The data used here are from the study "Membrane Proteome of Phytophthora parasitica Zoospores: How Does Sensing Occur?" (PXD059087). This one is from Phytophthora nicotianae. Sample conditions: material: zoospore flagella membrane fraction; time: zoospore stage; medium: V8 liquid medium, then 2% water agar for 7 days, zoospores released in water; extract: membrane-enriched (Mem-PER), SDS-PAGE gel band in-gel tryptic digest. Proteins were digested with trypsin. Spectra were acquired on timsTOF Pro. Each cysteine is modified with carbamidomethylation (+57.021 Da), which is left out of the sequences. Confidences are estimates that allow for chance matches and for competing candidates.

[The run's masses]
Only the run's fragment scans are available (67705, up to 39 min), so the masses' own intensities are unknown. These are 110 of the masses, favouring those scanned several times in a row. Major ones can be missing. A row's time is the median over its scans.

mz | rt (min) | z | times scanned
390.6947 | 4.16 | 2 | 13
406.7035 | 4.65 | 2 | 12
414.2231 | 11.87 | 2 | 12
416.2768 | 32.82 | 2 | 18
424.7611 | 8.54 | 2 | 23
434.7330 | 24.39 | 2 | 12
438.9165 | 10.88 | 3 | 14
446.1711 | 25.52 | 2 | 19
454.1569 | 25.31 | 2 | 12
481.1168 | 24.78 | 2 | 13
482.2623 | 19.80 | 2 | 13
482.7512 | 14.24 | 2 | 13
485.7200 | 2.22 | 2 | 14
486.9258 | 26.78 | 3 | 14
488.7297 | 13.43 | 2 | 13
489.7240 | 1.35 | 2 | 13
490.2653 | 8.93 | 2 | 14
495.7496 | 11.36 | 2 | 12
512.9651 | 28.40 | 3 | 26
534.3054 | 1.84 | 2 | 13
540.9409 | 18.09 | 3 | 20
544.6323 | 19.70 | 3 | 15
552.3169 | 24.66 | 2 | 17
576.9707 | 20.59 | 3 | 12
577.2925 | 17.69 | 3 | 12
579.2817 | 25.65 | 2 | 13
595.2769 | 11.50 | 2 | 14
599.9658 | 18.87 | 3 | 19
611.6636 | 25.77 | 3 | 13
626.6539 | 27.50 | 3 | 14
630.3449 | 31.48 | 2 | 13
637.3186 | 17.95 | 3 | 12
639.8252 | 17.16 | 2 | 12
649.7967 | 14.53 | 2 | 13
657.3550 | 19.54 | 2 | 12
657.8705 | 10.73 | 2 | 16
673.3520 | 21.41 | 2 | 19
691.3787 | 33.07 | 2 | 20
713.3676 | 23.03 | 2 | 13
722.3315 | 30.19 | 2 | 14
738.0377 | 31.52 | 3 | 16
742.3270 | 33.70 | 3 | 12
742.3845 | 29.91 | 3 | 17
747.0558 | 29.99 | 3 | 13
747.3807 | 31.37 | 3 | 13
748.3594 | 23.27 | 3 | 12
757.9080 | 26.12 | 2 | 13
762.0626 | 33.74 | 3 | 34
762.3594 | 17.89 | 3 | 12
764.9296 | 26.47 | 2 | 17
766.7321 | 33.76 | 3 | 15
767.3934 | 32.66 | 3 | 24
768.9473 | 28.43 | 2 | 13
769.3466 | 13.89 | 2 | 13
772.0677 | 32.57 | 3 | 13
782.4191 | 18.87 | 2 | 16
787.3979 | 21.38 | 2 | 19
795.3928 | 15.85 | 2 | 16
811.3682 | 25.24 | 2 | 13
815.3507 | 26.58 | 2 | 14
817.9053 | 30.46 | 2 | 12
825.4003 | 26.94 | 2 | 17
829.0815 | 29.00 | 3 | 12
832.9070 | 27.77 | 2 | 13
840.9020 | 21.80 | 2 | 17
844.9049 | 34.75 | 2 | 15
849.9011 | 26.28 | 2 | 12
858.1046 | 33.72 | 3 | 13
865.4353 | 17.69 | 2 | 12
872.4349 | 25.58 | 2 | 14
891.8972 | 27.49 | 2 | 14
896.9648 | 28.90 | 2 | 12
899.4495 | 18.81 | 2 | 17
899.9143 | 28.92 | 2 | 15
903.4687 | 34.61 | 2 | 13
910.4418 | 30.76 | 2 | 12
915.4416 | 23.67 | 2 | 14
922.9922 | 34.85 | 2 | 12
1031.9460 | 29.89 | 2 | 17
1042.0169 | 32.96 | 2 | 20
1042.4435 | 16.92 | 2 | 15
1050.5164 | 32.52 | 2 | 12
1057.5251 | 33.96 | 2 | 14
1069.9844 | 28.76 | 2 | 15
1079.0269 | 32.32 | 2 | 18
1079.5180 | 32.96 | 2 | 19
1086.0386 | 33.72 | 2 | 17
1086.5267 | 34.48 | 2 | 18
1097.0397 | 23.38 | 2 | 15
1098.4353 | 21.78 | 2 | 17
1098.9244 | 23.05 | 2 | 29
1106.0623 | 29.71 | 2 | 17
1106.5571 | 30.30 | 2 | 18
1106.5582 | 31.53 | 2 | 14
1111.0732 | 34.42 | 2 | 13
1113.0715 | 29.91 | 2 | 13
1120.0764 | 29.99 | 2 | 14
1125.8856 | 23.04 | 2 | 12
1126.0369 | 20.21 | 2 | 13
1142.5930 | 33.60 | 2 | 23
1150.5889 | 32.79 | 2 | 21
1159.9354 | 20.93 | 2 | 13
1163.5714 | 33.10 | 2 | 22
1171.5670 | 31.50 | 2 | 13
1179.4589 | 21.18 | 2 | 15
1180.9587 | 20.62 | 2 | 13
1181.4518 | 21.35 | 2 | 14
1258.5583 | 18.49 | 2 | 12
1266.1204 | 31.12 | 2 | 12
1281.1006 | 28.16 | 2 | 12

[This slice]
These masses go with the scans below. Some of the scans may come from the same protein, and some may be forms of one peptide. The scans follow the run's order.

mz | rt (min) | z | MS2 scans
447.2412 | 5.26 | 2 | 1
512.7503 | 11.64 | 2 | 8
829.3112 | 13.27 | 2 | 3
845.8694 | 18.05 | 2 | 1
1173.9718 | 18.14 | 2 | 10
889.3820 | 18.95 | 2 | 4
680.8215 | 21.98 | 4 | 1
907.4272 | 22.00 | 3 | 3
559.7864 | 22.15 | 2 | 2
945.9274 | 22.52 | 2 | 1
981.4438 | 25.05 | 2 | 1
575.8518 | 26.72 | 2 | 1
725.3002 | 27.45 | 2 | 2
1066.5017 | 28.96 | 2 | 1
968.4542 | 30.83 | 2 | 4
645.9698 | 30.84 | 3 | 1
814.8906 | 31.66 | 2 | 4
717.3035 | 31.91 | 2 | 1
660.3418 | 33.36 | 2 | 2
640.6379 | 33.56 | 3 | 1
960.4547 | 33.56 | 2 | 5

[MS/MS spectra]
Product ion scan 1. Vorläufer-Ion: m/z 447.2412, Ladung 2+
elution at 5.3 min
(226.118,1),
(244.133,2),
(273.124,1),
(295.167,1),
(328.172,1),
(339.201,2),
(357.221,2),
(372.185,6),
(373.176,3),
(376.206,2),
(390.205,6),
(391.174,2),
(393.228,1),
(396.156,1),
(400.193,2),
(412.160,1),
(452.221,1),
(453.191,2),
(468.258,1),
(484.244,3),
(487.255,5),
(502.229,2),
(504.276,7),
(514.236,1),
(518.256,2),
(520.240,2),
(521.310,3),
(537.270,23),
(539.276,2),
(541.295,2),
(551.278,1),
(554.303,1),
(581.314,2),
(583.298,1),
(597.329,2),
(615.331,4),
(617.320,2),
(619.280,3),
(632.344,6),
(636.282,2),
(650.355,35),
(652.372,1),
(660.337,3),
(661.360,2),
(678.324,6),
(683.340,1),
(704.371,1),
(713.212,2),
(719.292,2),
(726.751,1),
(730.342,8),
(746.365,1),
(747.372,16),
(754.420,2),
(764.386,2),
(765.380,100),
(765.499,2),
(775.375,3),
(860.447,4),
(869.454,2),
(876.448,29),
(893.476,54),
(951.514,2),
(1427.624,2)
Explained peaks: 390.21: y(3) +QDK | 537.27: y(4) +F | 650.36: y(5) +L | 765.38: y(6) +D | 244.13: b(2) +KD | 632.34: b(5) +LFQ | 747.37: b(6) +D | 372.19: y(3)-H2O | 373.18: y(3)-NH3 | 520.24: y(4)-NH3 | 226.12: b(2)-H2O | 339.20: b(3)-H2O | 487.26: b(4)-NH3 | 730.34: b(6)-NH3 | 893.48: precursor
Match: KDLFQDK
Probability: 0.99

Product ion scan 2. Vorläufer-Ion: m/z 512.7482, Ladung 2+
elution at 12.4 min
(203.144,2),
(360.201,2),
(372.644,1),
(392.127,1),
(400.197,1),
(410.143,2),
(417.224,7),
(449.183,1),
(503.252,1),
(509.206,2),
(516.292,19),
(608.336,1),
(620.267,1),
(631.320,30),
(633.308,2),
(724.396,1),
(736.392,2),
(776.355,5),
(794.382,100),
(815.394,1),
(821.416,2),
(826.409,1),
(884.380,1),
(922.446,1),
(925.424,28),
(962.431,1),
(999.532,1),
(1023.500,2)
Explained peaks: 360.20: y(3) +GQR | 417.22: y(4) +G | 516.29: y(5) +V | 631.32: y(6) +D | 794.38: y(7) +Y | 925.42: y(8) +M | 509.21: b(4) | 400.20: y(4)-NH3 | 410.14: internal-MYD
Match: VMYDVGGQR
Probability: 0.99

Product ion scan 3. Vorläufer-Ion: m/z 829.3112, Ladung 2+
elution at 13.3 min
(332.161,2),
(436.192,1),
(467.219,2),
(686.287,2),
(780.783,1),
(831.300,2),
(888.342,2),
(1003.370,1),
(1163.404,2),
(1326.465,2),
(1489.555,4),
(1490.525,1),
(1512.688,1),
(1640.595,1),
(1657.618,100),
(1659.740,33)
Explained peaks: none made
Match: none found

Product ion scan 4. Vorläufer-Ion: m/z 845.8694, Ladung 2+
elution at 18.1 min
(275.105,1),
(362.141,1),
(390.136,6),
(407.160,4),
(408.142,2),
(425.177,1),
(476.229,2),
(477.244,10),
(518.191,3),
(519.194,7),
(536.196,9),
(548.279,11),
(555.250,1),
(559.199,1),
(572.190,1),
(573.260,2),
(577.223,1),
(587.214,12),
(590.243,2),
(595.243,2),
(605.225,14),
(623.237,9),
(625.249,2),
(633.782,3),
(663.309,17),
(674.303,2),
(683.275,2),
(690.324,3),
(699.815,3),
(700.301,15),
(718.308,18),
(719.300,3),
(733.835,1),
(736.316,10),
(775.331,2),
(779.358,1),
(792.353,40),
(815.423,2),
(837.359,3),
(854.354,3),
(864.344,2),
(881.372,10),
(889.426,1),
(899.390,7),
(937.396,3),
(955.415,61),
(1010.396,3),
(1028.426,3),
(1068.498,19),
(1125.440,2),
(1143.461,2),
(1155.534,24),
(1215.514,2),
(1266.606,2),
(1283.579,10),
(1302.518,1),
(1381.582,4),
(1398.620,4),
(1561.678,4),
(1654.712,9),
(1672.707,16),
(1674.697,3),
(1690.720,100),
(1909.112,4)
Explained peaks: 477.24: y(4) | 548.28: y(5) +A | 663.31: y(6) +D | 792.35: y(7) +E | 955.42: y(8) +Y | 1068.50: y(9) +L | 1155.53: y(10) +S | 1283.58: y(11) +Q | 1398.62: y(12) +D | 699.82: y(12)++ | 1561.68: y(13) +Y | 408.14: b(3) +EYD | 536.20: b(4) +Q | 623.24: b(5) +S | 736.32: b(6) +L | 899.39: b(7) +Y | 1028.43: b(8) +E | 1143.46: b(9) +D | 775.33: y(7)-NH3 | 937.40: y(8)-H2O | 633.78: y(11)-NH3++ | 1381.58: y(12)-NH3 | 275.11: b(2)-H2O | 390.14: b(3)-H2O | 518.19: b(4)-H2O | 605.23: b(5)-H2O | 718.31: b(6)-H2O | 719.30: b(6)-NH3 | 881.37: b(7)-H2O | 1125.44: b(9)-H2O | 595.24: a(5) | 837.36: precursor-NH3++ | 1690.72: precursor | 407.16: internal-YDQ
Match: EYDQSLYEDASTNR
Probability: 0.99

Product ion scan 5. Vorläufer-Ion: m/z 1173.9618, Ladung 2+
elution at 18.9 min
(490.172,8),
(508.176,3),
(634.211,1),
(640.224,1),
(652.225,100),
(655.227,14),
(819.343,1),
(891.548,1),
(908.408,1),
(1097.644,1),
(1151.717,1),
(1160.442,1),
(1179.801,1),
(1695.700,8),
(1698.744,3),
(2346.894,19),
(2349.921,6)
Explained peaks: none made
Match: no reliable match

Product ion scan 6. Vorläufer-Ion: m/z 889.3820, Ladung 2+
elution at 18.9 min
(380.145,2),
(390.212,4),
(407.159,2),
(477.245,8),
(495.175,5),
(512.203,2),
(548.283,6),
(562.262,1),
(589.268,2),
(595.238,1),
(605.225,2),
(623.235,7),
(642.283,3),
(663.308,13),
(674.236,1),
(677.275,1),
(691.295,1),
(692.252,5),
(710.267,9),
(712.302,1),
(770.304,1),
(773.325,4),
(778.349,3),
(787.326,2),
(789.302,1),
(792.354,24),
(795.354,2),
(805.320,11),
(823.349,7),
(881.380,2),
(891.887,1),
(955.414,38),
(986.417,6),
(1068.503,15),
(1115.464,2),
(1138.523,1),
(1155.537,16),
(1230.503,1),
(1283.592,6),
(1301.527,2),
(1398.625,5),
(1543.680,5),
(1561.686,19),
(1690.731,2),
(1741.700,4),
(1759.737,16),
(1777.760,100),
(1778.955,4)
Relative to scan 4, this peptide measures about 87.03 Da heavier. The peaks in common include scan 4's y(6), y(7), y(8), y(9), y(10), y(11), y(12) and y(13). Moved by the same mass: scan 4's b(3) to 495.18 (b(4) here), b(4) to 623.24 (b(5) here), b(5) to 710.27 (b(6) here), b(6) to 823.35 (b(7) here), b(7) to 986.42 (b(8) here).
Explained peaks: 390.21: y(3) +TNR | 477.25: y(4) +S | 548.28: y(5) +A | 663.31: y(6) +D | 792.35: y(7) +E | 955.41: y(8) +Y | 1068.50: y(9) +L | 1155.54: y(10) +S | 1283.59: y(11) +Q | 1398.63: y(12) +D | 1561.69: y(13) +Y | 1690.73: y(14) +E | 380.15: b(3) +SEY | 495.18: b(4) +D | 623.24: b(5) +Q | 710.27: b(6) +S | 823.35: b(7) +L | 986.42: b(8) +Y | 1115.46: b(9) +E | 1301.53: b(11) +DA | 691.30: y(12)-NH3++ | 1543.68: y(13)-H2O | 605.23: b(5)-H2O | 692.25: b(6)-H2O | 595.24: a(5) | 795.35: a(7) | 1777.76: precursor | 407.16: internal-YDQ
Match: SEYDQSLYEDASTNR
Probability: 0.99

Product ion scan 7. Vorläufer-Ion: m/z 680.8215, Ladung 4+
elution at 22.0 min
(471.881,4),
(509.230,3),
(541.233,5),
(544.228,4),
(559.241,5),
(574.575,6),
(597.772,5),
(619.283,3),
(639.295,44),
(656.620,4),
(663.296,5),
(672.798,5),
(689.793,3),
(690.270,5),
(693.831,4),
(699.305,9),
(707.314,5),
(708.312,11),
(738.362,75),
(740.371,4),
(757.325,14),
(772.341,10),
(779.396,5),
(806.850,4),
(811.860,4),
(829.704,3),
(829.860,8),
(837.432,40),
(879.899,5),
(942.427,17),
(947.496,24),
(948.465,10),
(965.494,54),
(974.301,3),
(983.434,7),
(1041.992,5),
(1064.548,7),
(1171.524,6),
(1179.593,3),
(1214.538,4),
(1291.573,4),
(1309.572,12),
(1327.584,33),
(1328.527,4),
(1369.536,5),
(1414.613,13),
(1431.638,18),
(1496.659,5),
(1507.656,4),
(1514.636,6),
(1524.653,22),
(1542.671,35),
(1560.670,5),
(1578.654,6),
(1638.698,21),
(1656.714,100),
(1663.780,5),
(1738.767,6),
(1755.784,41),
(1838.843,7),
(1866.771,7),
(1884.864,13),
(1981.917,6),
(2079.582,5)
Explained peaks: 639.30: y(5) | 738.36: y(6) +V | 837.43: y(7) +V | 965.49: y(8) +Q | 1327.58: b(11) | 1414.61: b(12) +S | 1542.67: b(13) +Q | 1656.71: b(14) +N | 1755.78: b(15) +V | 942.43: b(16)++ +Q | 948.47: y(8)-NH3 | 1663.78: y(15)-NH3 | 597.77: b(10)-H2O++ | 1309.57: b(11)-H2O | 1524.65: b(13)-H2O | 1638.70: b(14)-H2O | 1738.77: b(15)-NH3
Match: EIYHHVTCATDSQNVQVVFNACK
Probability: 0.90

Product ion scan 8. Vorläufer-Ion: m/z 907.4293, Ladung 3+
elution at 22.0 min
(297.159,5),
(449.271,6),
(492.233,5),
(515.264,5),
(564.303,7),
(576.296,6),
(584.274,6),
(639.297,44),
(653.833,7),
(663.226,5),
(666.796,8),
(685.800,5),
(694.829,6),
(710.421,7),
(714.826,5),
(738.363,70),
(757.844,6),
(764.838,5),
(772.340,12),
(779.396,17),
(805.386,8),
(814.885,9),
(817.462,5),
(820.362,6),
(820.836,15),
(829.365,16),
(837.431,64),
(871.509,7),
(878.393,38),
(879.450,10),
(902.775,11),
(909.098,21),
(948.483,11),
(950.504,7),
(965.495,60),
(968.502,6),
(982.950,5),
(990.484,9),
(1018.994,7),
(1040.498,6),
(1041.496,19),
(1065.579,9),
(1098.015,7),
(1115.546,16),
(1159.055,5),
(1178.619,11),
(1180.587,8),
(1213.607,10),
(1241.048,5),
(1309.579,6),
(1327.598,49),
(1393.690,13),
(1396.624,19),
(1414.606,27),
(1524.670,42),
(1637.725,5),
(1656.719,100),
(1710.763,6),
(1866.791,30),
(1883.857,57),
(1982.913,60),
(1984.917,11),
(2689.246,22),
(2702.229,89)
The same neutral mass as scan 7, in a different charge state and at about the same time. Shared peaks include that scan's b(11), b(12), b(14), y(5), y(6), y(7) and y(8).
Explained peaks: 492.23: y(4) | 639.30: y(5) +F | 738.36: y(6) +V | 837.43: y(7) +V | 965.50: y(8) +Q | 1178.62: y(10) +NV | 653.83: y(11)++ +Q | 1393.69: y(12) +S | 805.39: y(14)++ +TD | 779.40: b(6) | 1327.60: b(11) | 1414.61: b(12) +S | 1656.72: b(14) +QN | 878.39: b(15)++ +V | 1883.86: b(16) +Q | 1982.91: b(17) +V | 1041.50: b(18)++ +V | 948.48: y(8)-NH3 | 1309.58: b(11)-H2O | 1396.62: b(12)-H2O | 1524.67: b(13)-H2O | 820.36: b(14)-NH3++ | 1866.79: b(16)-NH3 | 982.95: b(17)-H2O++
Match: EIYHHVTCATDSQNVQVVFNACK
Probability: 0.99

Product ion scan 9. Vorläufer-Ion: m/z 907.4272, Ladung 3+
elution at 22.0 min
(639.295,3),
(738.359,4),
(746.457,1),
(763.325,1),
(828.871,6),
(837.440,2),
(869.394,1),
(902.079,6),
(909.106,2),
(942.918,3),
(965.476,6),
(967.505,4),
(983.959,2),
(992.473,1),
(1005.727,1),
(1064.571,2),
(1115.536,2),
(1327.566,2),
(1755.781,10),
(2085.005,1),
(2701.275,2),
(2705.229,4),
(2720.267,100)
The same neutral mass as scan 7, at another charge and at about the same time. Recurring here: scan 7's b(11), b(15), y(5), y(6), y(7) and y(8).
Explained peaks: 639.30: y(5) | 738.36: y(6) +V | 837.44: y(7) +V | 965.48: y(8) +Q | 1064.57: y(9) +V | 1327.57: b(11) | 828.87: b(14)++ +SQN | 1755.78: b(15) +V | 763.33: b(13)-NH3++ | 869.39: b(15)-H2O++ | 2720.27: precursor
Match: EIYHHVTCATDSQNVQVVFNACK
Probability: 0.90

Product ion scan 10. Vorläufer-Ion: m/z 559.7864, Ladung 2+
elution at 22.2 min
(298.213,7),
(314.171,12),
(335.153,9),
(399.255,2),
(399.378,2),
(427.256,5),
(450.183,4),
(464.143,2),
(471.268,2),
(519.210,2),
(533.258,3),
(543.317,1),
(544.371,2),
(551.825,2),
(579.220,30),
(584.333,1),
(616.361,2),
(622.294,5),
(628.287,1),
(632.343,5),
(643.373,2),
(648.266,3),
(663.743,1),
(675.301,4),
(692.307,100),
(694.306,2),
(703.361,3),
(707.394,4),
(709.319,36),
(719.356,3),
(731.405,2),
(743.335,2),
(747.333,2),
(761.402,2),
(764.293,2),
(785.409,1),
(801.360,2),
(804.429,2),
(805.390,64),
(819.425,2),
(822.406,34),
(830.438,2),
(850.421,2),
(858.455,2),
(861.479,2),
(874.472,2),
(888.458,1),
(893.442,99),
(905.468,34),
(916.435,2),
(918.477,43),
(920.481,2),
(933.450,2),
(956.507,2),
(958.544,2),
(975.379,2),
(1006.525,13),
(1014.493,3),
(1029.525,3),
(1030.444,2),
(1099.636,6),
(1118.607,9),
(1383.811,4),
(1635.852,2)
Explained peaks: 335.15: y(2) +CR | 450.18: y(3) +D | 579.22: y(4) +E | 692.31: y(5) +L | 805.39: y(6) +L | 918.48: y(7) +L | 314.17: b(3) +AEL | 427.26: b(4) +L
Match: AELLLEDCR
Probability: 0.90

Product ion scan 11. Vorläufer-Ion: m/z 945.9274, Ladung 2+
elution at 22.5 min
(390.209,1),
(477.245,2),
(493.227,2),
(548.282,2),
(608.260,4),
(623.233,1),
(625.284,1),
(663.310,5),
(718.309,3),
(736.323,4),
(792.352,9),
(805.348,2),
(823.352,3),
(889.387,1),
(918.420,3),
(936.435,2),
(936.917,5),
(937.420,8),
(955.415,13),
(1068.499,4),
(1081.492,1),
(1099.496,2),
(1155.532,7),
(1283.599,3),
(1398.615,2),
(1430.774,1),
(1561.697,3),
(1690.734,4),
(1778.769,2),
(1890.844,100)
Relative to scan 6, the neutral mass is about 113.09 Da heavier. Recurring here: that scan's y(7), y(8), y(9), y(10), y(11), y(12), y(13) and y(14). Shifted by that mass: that scan's b(3) to 493.23 (b(4) here), b(4) to 608.26 (b(5) here), b(5) to 736.32 (b(6) here), b(6) to 823.35 (b(7) here), b(7) to 936.44 (b(8) here).
Explained peaks: 390.21: y(3) +TNR | 477.25: y(4) +S | 548.28: y(5) +A | 663.31: y(6) +D | 792.35: y(7) +E | 955.42: y(8) +Y | 1068.50: y(9) +L | 1155.53: y(10) +S | 1283.60: y(11) +Q | 1398.62: y(12) +D | 1561.70: y(13) +Y | 1690.73: y(14) +E | 889.39: y(15)++ +S | 493.23: b(4) | 608.26: b(5) +D | 736.32: b(6) +Q | 823.35: b(7) +S | 936.44: b(8) +L | 1099.50: b(9) +Y | 718.31: b(6)-H2O | 805.35: b(7)-H2O | 918.42: b(8)-H2O | 1081.49: b(9)-H2O | 936.92: precursor-H2O++ | 937.42: precursor-NH3++ | 1890.84: precursor
Match: LSEYDQSLYEDASTNR
Probability: 0.99

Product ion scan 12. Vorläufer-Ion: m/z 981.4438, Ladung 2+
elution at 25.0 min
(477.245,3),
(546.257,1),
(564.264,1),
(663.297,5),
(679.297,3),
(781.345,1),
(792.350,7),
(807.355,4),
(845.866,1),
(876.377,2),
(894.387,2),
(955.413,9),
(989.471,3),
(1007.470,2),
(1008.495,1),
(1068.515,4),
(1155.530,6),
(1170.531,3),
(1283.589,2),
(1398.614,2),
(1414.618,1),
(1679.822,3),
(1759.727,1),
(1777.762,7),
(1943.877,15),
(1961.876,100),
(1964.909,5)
Relative to scan 11, this peptide measures about 71.03 Da heavier. Shared peaks include that scan's y(4), y(7), y(8), y(10), y(11) and y(12). Moved by the same mass: scan 11's b(4) to 564.26 (b(5) here), b(5) to 679.30 (b(6) here), b(6) to 807.36 (b(7) here), b(7) to 894.39 (b(8) here), b(8) to 1007.47 (b(9) here).
Explained peaks: 477.25: y(4) | 792.35: y(7) +EDA | 955.41: y(8) +Y | 1155.53: y(10) +SL | 1283.59: y(11) +Q | 1398.61: y(12) +D | 781.35: y(13)++ +Y | 845.87: y(14)++ +E | 1777.76: y(15) +S | 564.26: b(5) | 679.30: b(6) +D | 807.36: b(7) +Q | 894.39: b(8) +S | 1007.47: b(9) +L | 1170.53: b(10) +Y | 1414.62: b(12) +ED | 1759.73: y(15)-H2O | 546.26: b(5)-H2O | 876.38: b(8)-H2O | 989.47: b(9)-H2O | 1961.88: precursor
Match: ALSEYDQSLYEDASTNR
Probability: 0.99

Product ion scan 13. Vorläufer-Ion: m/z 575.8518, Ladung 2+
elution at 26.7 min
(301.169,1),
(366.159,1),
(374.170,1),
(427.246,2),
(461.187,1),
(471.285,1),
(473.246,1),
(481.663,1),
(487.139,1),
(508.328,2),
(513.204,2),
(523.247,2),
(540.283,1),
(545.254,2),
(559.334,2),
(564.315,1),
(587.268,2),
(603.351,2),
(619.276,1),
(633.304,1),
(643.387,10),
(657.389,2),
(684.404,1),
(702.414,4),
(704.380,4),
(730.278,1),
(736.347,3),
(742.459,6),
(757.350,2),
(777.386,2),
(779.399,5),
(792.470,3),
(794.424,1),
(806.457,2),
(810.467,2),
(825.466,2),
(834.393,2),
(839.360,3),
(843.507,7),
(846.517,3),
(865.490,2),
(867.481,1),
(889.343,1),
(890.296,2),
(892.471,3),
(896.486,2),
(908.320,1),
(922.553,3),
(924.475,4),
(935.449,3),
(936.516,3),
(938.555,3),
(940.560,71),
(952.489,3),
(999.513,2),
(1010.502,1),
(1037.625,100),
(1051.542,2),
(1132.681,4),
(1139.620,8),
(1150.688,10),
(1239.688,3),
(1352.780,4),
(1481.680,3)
Explained peaks: 643.39: y(6) | 742.46: y(7) +V | 843.51: y(8) +T | 940.56: y(9) +P | 1037.63: y(10) +P | 792.47: b(8) | 922.55: y(9)-H2O
Match: IPPTVGLNIAR
Probability: 0.99

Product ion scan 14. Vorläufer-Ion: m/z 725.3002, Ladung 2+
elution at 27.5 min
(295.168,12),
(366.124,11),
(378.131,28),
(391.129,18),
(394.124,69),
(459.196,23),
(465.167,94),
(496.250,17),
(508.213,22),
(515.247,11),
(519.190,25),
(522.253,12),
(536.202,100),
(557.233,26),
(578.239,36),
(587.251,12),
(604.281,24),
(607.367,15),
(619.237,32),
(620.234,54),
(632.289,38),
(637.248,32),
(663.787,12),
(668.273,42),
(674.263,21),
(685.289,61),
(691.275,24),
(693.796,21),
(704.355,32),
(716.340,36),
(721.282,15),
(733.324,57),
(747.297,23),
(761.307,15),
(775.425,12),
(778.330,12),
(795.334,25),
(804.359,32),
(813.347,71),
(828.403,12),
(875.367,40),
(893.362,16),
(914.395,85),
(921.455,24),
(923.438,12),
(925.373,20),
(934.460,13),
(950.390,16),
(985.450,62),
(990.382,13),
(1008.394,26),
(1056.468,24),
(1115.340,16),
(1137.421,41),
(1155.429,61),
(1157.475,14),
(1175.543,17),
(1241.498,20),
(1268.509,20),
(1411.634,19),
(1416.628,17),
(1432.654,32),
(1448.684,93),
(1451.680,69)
Explained peaks: 295.17: y(2) +LY | 557.23: y(4) +DM(ox) | 685.29: y(5) +Q | 813.35: y(6) +Q | 914.40: y(7) +T | 1056.47: y(9) +AA | 394.12: b(3) +DDY | 465.17: b(4) +A | 536.20: b(5) +A | 637.25: b(6) +T | 893.36: b(8) +QQ | 1008.39: b(9) +D | 1155.43: b(10) +M(ox) | 1268.51: b(11) +L | 795.33: y(6)-H2O | 619.24: b(6)-H2O | 747.30: b(7)-H2O | 875.37: b(8)-H2O | 990.38: b(9)-H2O | 1137.42: b(10)-H2O | 366.12: a(3) | 391.13: internal-QDM(ox) | 519.19: internal-QQDM(ox)
Match: DDYAATQQDM(ox)LY
Probability: 0.99

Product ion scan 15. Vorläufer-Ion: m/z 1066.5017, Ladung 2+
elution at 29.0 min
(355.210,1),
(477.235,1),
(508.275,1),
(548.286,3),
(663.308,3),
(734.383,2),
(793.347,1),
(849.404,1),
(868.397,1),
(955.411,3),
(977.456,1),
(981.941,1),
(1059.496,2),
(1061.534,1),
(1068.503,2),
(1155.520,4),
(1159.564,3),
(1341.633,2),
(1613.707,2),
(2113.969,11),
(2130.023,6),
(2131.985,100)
Compared with scan 12, this peptide measures about 170.12 Da heavier. The peaks in common include that scan's y(4), y(8) and y(10). Moved by the same mass: scan 12's b(5) to 734.38 (b(7) here), b(6) to 849.40 (b(8) here), b(7) to 977.46 (b(9) here).
Explained peaks: 477.24: y(4) | 548.29: y(5) +A | 663.31: y(6) +D | 955.41: y(8) +YE | 1068.50: y(9) +L | 1155.52: y(10) +S | 734.38: b(7) | 849.40: b(8) +D | 977.46: b(9) +Q | 1159.56: b(11)-H2O | 2131.99: precursor
Match: VAALSEYDQSLYEDASTNR
Probability: 0.90

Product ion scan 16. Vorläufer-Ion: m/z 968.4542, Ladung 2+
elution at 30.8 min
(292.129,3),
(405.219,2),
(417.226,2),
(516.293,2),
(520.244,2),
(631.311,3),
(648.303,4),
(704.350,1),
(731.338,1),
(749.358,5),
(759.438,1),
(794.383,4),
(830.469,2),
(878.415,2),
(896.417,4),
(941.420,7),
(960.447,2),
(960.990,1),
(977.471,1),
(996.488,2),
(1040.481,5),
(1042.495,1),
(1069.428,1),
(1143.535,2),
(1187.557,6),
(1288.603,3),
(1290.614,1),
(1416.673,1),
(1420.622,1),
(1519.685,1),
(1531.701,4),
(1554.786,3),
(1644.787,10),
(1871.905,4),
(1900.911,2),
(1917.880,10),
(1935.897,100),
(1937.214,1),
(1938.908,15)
Compared with scan 2, the neutral mass is about 911.41 Da heavier. Recurring here: scan 2's y(4), y(5), y(6) and y(7). Moved by the same mass: that scan's b(4) to 1420.62 (b(12) here).
Explained peaks: 417.23: y(4) | 516.29: y(5) +V | 631.31: y(6) +D | 794.38: y(7) +Y | 941.42: y(8) +M(ox) | 1040.48: y(9) +V | 1187.56: y(10) +F | 1288.60: y(11) +T | 1416.67: y(13) +GA | 1531.70: y(14) +D | 1644.79: y(15) +I | 292.13: b(2) +YQ | 405.22: b(3) +I | 520.24: b(4) +D | 648.30: b(6) +GA | 749.36: b(7) +T | 896.42: b(8) +F | 1420.62: b(12) | 1519.69: b(13) +V | 731.34: b(7)-H2O | 878.42: b(8)-H2O | 977.47: b(9)-H2O | 1935.90: precursor
Match: YQIDGATFVM(ox)YDVGGQR
Probability: 0.99

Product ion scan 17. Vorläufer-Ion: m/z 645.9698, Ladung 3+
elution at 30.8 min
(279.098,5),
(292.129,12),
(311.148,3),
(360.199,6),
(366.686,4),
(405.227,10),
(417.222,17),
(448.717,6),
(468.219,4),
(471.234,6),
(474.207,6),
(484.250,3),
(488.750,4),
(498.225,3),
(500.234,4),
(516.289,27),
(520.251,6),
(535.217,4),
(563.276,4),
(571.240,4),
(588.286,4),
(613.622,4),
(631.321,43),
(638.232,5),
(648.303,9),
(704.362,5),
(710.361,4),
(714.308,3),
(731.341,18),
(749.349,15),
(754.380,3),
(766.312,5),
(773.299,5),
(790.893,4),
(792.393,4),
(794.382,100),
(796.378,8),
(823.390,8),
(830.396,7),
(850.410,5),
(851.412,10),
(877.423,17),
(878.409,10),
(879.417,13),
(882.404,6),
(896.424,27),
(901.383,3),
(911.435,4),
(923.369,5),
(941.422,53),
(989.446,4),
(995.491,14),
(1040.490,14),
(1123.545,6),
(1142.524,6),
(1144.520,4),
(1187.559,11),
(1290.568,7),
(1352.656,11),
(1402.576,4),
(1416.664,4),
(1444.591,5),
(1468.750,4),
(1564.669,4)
The same neutral mass as scan 16, in a different charge state and at about the same time. Recurring here: that scan's y(4), y(5), y(6), y(7), y(8), y(9), y(10) and y(13).
Explained peaks: 360.20: y(3) +GQR | 417.22: y(4) +G | 516.29: y(5) +V | 631.32: y(6) +D | 794.38: y(7) +Y | 941.42: y(8) +M(ox) | 1040.49: y(9) +V | 1187.56: y(10) +F | 1416.66: y(13) +GAT | 292.13: b(2) +YQ | 648.30: b(6) | 749.35: b(7) +T | 896.42: b(8) +F | 995.49: b(9) +V | 1142.52: b(10) +M(ox) | 877.42: y(8)-CH4SO | 731.34: b(7)-H2O | 878.41: b(8)-H2O | 279.10: internal-YD
Match: YQIDGATFVM(ox)YDVGGQR
Probability: 0.99

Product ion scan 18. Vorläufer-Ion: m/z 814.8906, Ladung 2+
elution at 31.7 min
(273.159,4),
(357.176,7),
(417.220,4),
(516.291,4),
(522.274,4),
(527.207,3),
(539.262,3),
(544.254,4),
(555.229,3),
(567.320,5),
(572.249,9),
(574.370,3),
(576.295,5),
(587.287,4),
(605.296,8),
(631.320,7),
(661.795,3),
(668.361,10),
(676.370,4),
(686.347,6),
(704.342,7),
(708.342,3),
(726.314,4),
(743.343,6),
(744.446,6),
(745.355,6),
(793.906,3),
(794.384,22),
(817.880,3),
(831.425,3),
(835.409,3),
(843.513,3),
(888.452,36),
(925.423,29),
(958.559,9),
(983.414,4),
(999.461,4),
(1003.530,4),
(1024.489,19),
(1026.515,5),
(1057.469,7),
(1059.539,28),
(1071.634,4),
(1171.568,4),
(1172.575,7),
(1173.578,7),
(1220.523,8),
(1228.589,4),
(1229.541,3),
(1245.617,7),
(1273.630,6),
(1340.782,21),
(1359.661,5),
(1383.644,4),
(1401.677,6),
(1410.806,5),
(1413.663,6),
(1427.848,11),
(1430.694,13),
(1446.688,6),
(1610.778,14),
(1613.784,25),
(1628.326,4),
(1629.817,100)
Relative to scan 2, this peptide measures about 604.28 Da heavier. Recurring here: that scan's y(4), y(5), y(6), y(7) and y(8).
Explained peaks: 417.22: y(4) | 516.29: y(5) +V | 631.32: y(6) +D | 794.38: y(7) +Y | 925.42: y(8) +M | 1024.49: y(9) +V | 1171.57: y(10) +F | 357.18: b(4) | 605.30: b(6) +TF | 835.41: b(8) +VM | 1383.64: y(13)-NH3 | 587.29: b(6)-H2O | 686.35: b(7)-H2O
Match: IDGATFVMYDVGGQR
Probability: 0.99

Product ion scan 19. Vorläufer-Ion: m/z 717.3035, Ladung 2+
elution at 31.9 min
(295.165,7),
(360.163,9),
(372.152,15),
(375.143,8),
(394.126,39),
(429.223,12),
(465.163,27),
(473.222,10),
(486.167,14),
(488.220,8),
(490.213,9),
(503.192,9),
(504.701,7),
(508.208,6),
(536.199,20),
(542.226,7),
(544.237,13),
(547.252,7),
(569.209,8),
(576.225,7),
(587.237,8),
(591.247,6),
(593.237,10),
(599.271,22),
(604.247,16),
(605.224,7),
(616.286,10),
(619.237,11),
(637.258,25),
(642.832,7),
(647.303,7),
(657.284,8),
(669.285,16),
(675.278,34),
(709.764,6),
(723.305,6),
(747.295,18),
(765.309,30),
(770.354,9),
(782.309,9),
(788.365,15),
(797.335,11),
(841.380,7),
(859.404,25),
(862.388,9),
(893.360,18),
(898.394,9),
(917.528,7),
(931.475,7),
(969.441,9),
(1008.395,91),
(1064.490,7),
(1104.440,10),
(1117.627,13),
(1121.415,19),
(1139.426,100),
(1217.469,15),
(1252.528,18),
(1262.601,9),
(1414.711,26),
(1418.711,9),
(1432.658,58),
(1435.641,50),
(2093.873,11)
Compared with scan 14, the neutral mass is about 15.99 Da lighter. Recurring here: scan 14's b(3), b(4), b(5), b(6), b(8), b(9) and y(2). Moved by the same mass: that scan's b(10) to 1139.43, b(11) to 1252.53, y(5) to 669.29, y(6) to 797.34, y(7) to 898.39.
Explained peaks: 295.17: y(2) +LY | 669.29: y(5) +QDM | 797.34: y(6) +Q | 898.39: y(7) +T | 969.44: y(8) +A | 394.13: b(3) +DDY | 465.16: b(4) +A | 536.20: b(5) +A | 637.26: b(6) +T | 765.31: b(7) +Q | 893.36: b(8) +Q | 1008.40: b(9) +D | 1139.43: b(10) +M | 1252.53: b(11) +L | 619.24: b(6)-H2O | 747.30: b(7)-H2O | 1121.42: b(10)-H2O | 508.21: a(5) | 372.15: internal-QQD | 488.22: internal-QDML | 503.19: internal-QQDM
Match: DDYAATQQDMLY
Probability: 0.99

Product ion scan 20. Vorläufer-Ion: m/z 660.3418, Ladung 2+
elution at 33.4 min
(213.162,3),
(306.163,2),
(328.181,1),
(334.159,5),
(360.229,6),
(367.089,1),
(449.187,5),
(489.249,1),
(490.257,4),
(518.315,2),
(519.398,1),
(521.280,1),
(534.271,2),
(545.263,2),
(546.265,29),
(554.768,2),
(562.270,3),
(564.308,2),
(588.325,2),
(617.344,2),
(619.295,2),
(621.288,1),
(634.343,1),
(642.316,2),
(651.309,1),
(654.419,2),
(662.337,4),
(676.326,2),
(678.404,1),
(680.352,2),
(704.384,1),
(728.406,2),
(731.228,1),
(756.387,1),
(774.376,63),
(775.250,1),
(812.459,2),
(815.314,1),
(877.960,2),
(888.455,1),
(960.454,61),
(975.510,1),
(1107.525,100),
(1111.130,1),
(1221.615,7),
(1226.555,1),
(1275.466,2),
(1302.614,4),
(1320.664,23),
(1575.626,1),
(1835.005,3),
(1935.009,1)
Explained peaks: 546.27: y(5) | 774.38: y(7) +DL | 960.45: y(8) +W | 1107.53: y(9) +F | 213.16: b(2) +VI | 360.23: b(3) +F | 888.46: b(8) | 642.32: y(6)-NH3 | 545.26: y(9)-H2O++ | 562.27: internal-IFWD
Match: VIFWDLGGQER
Probability: 0.95

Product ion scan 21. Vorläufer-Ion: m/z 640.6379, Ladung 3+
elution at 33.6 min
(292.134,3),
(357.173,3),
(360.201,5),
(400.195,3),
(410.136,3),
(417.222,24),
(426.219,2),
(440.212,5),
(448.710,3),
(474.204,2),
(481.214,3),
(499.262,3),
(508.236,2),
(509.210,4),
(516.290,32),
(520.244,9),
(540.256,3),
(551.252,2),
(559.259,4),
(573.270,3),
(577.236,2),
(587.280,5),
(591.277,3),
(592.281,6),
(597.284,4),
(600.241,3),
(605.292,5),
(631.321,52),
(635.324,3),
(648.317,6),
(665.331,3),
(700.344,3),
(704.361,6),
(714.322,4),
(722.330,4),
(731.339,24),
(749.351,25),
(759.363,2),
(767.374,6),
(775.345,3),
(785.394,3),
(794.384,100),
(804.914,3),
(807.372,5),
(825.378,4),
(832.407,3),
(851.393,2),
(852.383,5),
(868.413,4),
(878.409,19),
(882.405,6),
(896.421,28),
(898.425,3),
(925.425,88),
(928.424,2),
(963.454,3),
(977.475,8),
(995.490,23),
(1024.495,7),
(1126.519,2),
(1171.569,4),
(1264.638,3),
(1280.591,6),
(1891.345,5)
Relative to scan 17, the neutral mass is about 16.00 Da lighter. Shared peaks include scan 17's b(7), b(8), b(9), y(3), y(4), y(5), y(6) and y(7). Moved by the same mass: scan 17's y(8) to 925.43, y(9) to 1024.50, y(10) to 1171.57.
Explained peaks: 360.20: y(3) +GQR | 417.22: y(4) +G | 516.29: y(5) +V | 631.32: y(6) +D | 794.38: y(7) +Y | 925.43: y(8) +M | 1024.50: y(9) +V | 1171.57: y(10) +F | 292.13: b(2) +YQ | 520.24: b(4) +ID | 749.35: b(7) +GAT | 896.42: b(8) +F | 995.49: b(9) +V | 400.20: y(4)-NH3 | 499.26: y(5)-NH3 | 559.26: b(5)-H2O | 731.34: b(7)-H2O | 878.41: b(8)-H2O | 977.48: b(9)-H2O | 509.21: internal-VMYD
Match: YQIDGATFVMYDVGGQR
Probability: 0.98

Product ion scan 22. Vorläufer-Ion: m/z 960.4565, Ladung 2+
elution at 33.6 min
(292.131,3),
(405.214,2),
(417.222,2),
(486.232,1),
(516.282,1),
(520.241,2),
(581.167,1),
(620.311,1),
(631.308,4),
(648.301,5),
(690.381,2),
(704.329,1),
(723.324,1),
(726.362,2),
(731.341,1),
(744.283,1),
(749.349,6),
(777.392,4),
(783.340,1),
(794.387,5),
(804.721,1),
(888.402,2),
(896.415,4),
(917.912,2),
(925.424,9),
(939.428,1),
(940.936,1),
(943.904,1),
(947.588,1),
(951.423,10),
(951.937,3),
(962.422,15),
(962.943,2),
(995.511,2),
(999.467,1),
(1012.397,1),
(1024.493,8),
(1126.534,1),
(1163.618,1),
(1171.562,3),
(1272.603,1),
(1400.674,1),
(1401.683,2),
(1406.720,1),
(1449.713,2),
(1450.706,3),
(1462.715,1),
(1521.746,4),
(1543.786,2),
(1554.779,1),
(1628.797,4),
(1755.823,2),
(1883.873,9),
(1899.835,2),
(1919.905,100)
The same neutral mass as scan 21, at another charge and at about the same time. Shared peaks include that scan's b(8), y(4), y(5), y(6), y(7), y(8), y(9) and y(10).
Explained peaks: 417.22: y(4) | 516.28: y(5) +V | 631.31: y(6) +D | 794.39: y(7) +Y | 925.42: y(8) +M | 1024.49: y(9) +V | 1171.56: y(10) +F | 1272.60: y(11) +T | 1400.67: y(13) +GA | 1628.80: y(15) +ID | 292.13: b(2) +YQ | 405.21: b(3) +I | 520.24: b(4) +D | 648.30: b(6) +GA | 749.35: b(7) +T | 896.42: b(8) +F | 1126.53: b(10) +VM | 731.34: b(7)-H2O | 951.94: precursor-NH3++ | 1919.91: precursor | 1401.68: y(13) 13C
Match: YQIDGATFVMYDVGGQR
Probability: 0.99

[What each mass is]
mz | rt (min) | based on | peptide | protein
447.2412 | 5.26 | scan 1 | KDLFQDK | G-protein alpha subunit 1 (A0A0W8AZ82)
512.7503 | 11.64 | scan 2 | VMYDVGGQR | G-protein alpha subunit 1 (A0A0W8AZ82)
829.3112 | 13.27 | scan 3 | unknown | -
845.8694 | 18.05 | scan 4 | EYDQSLYEDASTNR | G-protein alpha subunit 1 (A0A0W8AZ82)
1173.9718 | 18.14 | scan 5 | unknown | -
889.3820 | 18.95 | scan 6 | SEYDQSLYEDASTNR | G-protein alpha subunit 1 (A0A0W8AZ82)
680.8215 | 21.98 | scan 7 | EIYHHVTCATDSQNVQVVFNACK | G-protein alpha subunit 1 (A0A0W8AZ82)
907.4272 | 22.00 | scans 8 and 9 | EIYHHVTCATDSQNVQVVFNACK | G-protein alpha subunit 1 (A0A0W8AZ82)
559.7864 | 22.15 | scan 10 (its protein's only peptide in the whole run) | AELLLEDCR | Phosphatidylinositide phosphatase SAC1 (W2JFW1) (rests on one peptide)
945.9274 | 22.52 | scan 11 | LSEYDQSLYEDASTNR | G-protein alpha subunit 1 (A0A0W8AZ82)
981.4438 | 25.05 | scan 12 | ALSEYDQSLYEDASTNR | G-protein alpha subunit 1 (A0A0W8AZ82)
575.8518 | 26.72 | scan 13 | IPPTVGLNIAR | ADP-ribosylation factor-related protein 1 (W2KI49)
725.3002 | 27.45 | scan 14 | DDYAATQQDM(ox)LY | G-protein alpha subunit 1 (A0A0W8AZ82)
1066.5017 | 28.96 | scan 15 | VAALSEYDQSLYEDASTNR | G-protein alpha subunit 1 (A0A0W8AZ82)
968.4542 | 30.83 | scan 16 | YQIDGATFVM(ox)YDVGGQR | G-protein alpha subunit 1 (A0A0W8AZ82)
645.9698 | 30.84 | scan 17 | YQIDGATFVM(ox)YDVGGQR | G-protein alpha subunit 1 (A0A0W8AZ82)
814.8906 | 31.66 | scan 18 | IDGATFVMYDVGGQR | G-protein alpha subunit 1 (A0A0W8AZ82)
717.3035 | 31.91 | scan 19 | DDYAATQQDMLY | G-protein alpha subunit 1 (A0A0W8AZ82)
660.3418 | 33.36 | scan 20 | VIFWDLGGQER | ADP-ribosylation factor-related protein 1 (W2KI49)
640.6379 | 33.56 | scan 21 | YQIDGATFVMYDVGGQR | G-protein alpha subunit 1 (A0A0W8AZ82)
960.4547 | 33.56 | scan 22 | YQIDGATFVMYDVGGQR | G-protein alpha subunit 1 (A0A0W8AZ82)

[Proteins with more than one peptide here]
- Scans 1, 2, 4, 6, 7, 8, 9, 11, 12, 14, 15, 16, 17, 18, 19, 21 and 22: 11 peptides of G-protein alpha subunit 1 (AM587_10017707, A0A0W8AZ82). These scans cover residues 164-175, 188-204, 223-241, 270-276 and 319-341 of its 355 residues.
- Scans 13 and 20: 2 peptides of ADP-ribosylation factor-related protein 1 (AM587_10006404, W2KI49). These scans cover residues 52-62 and 70-80 of its 198 residues.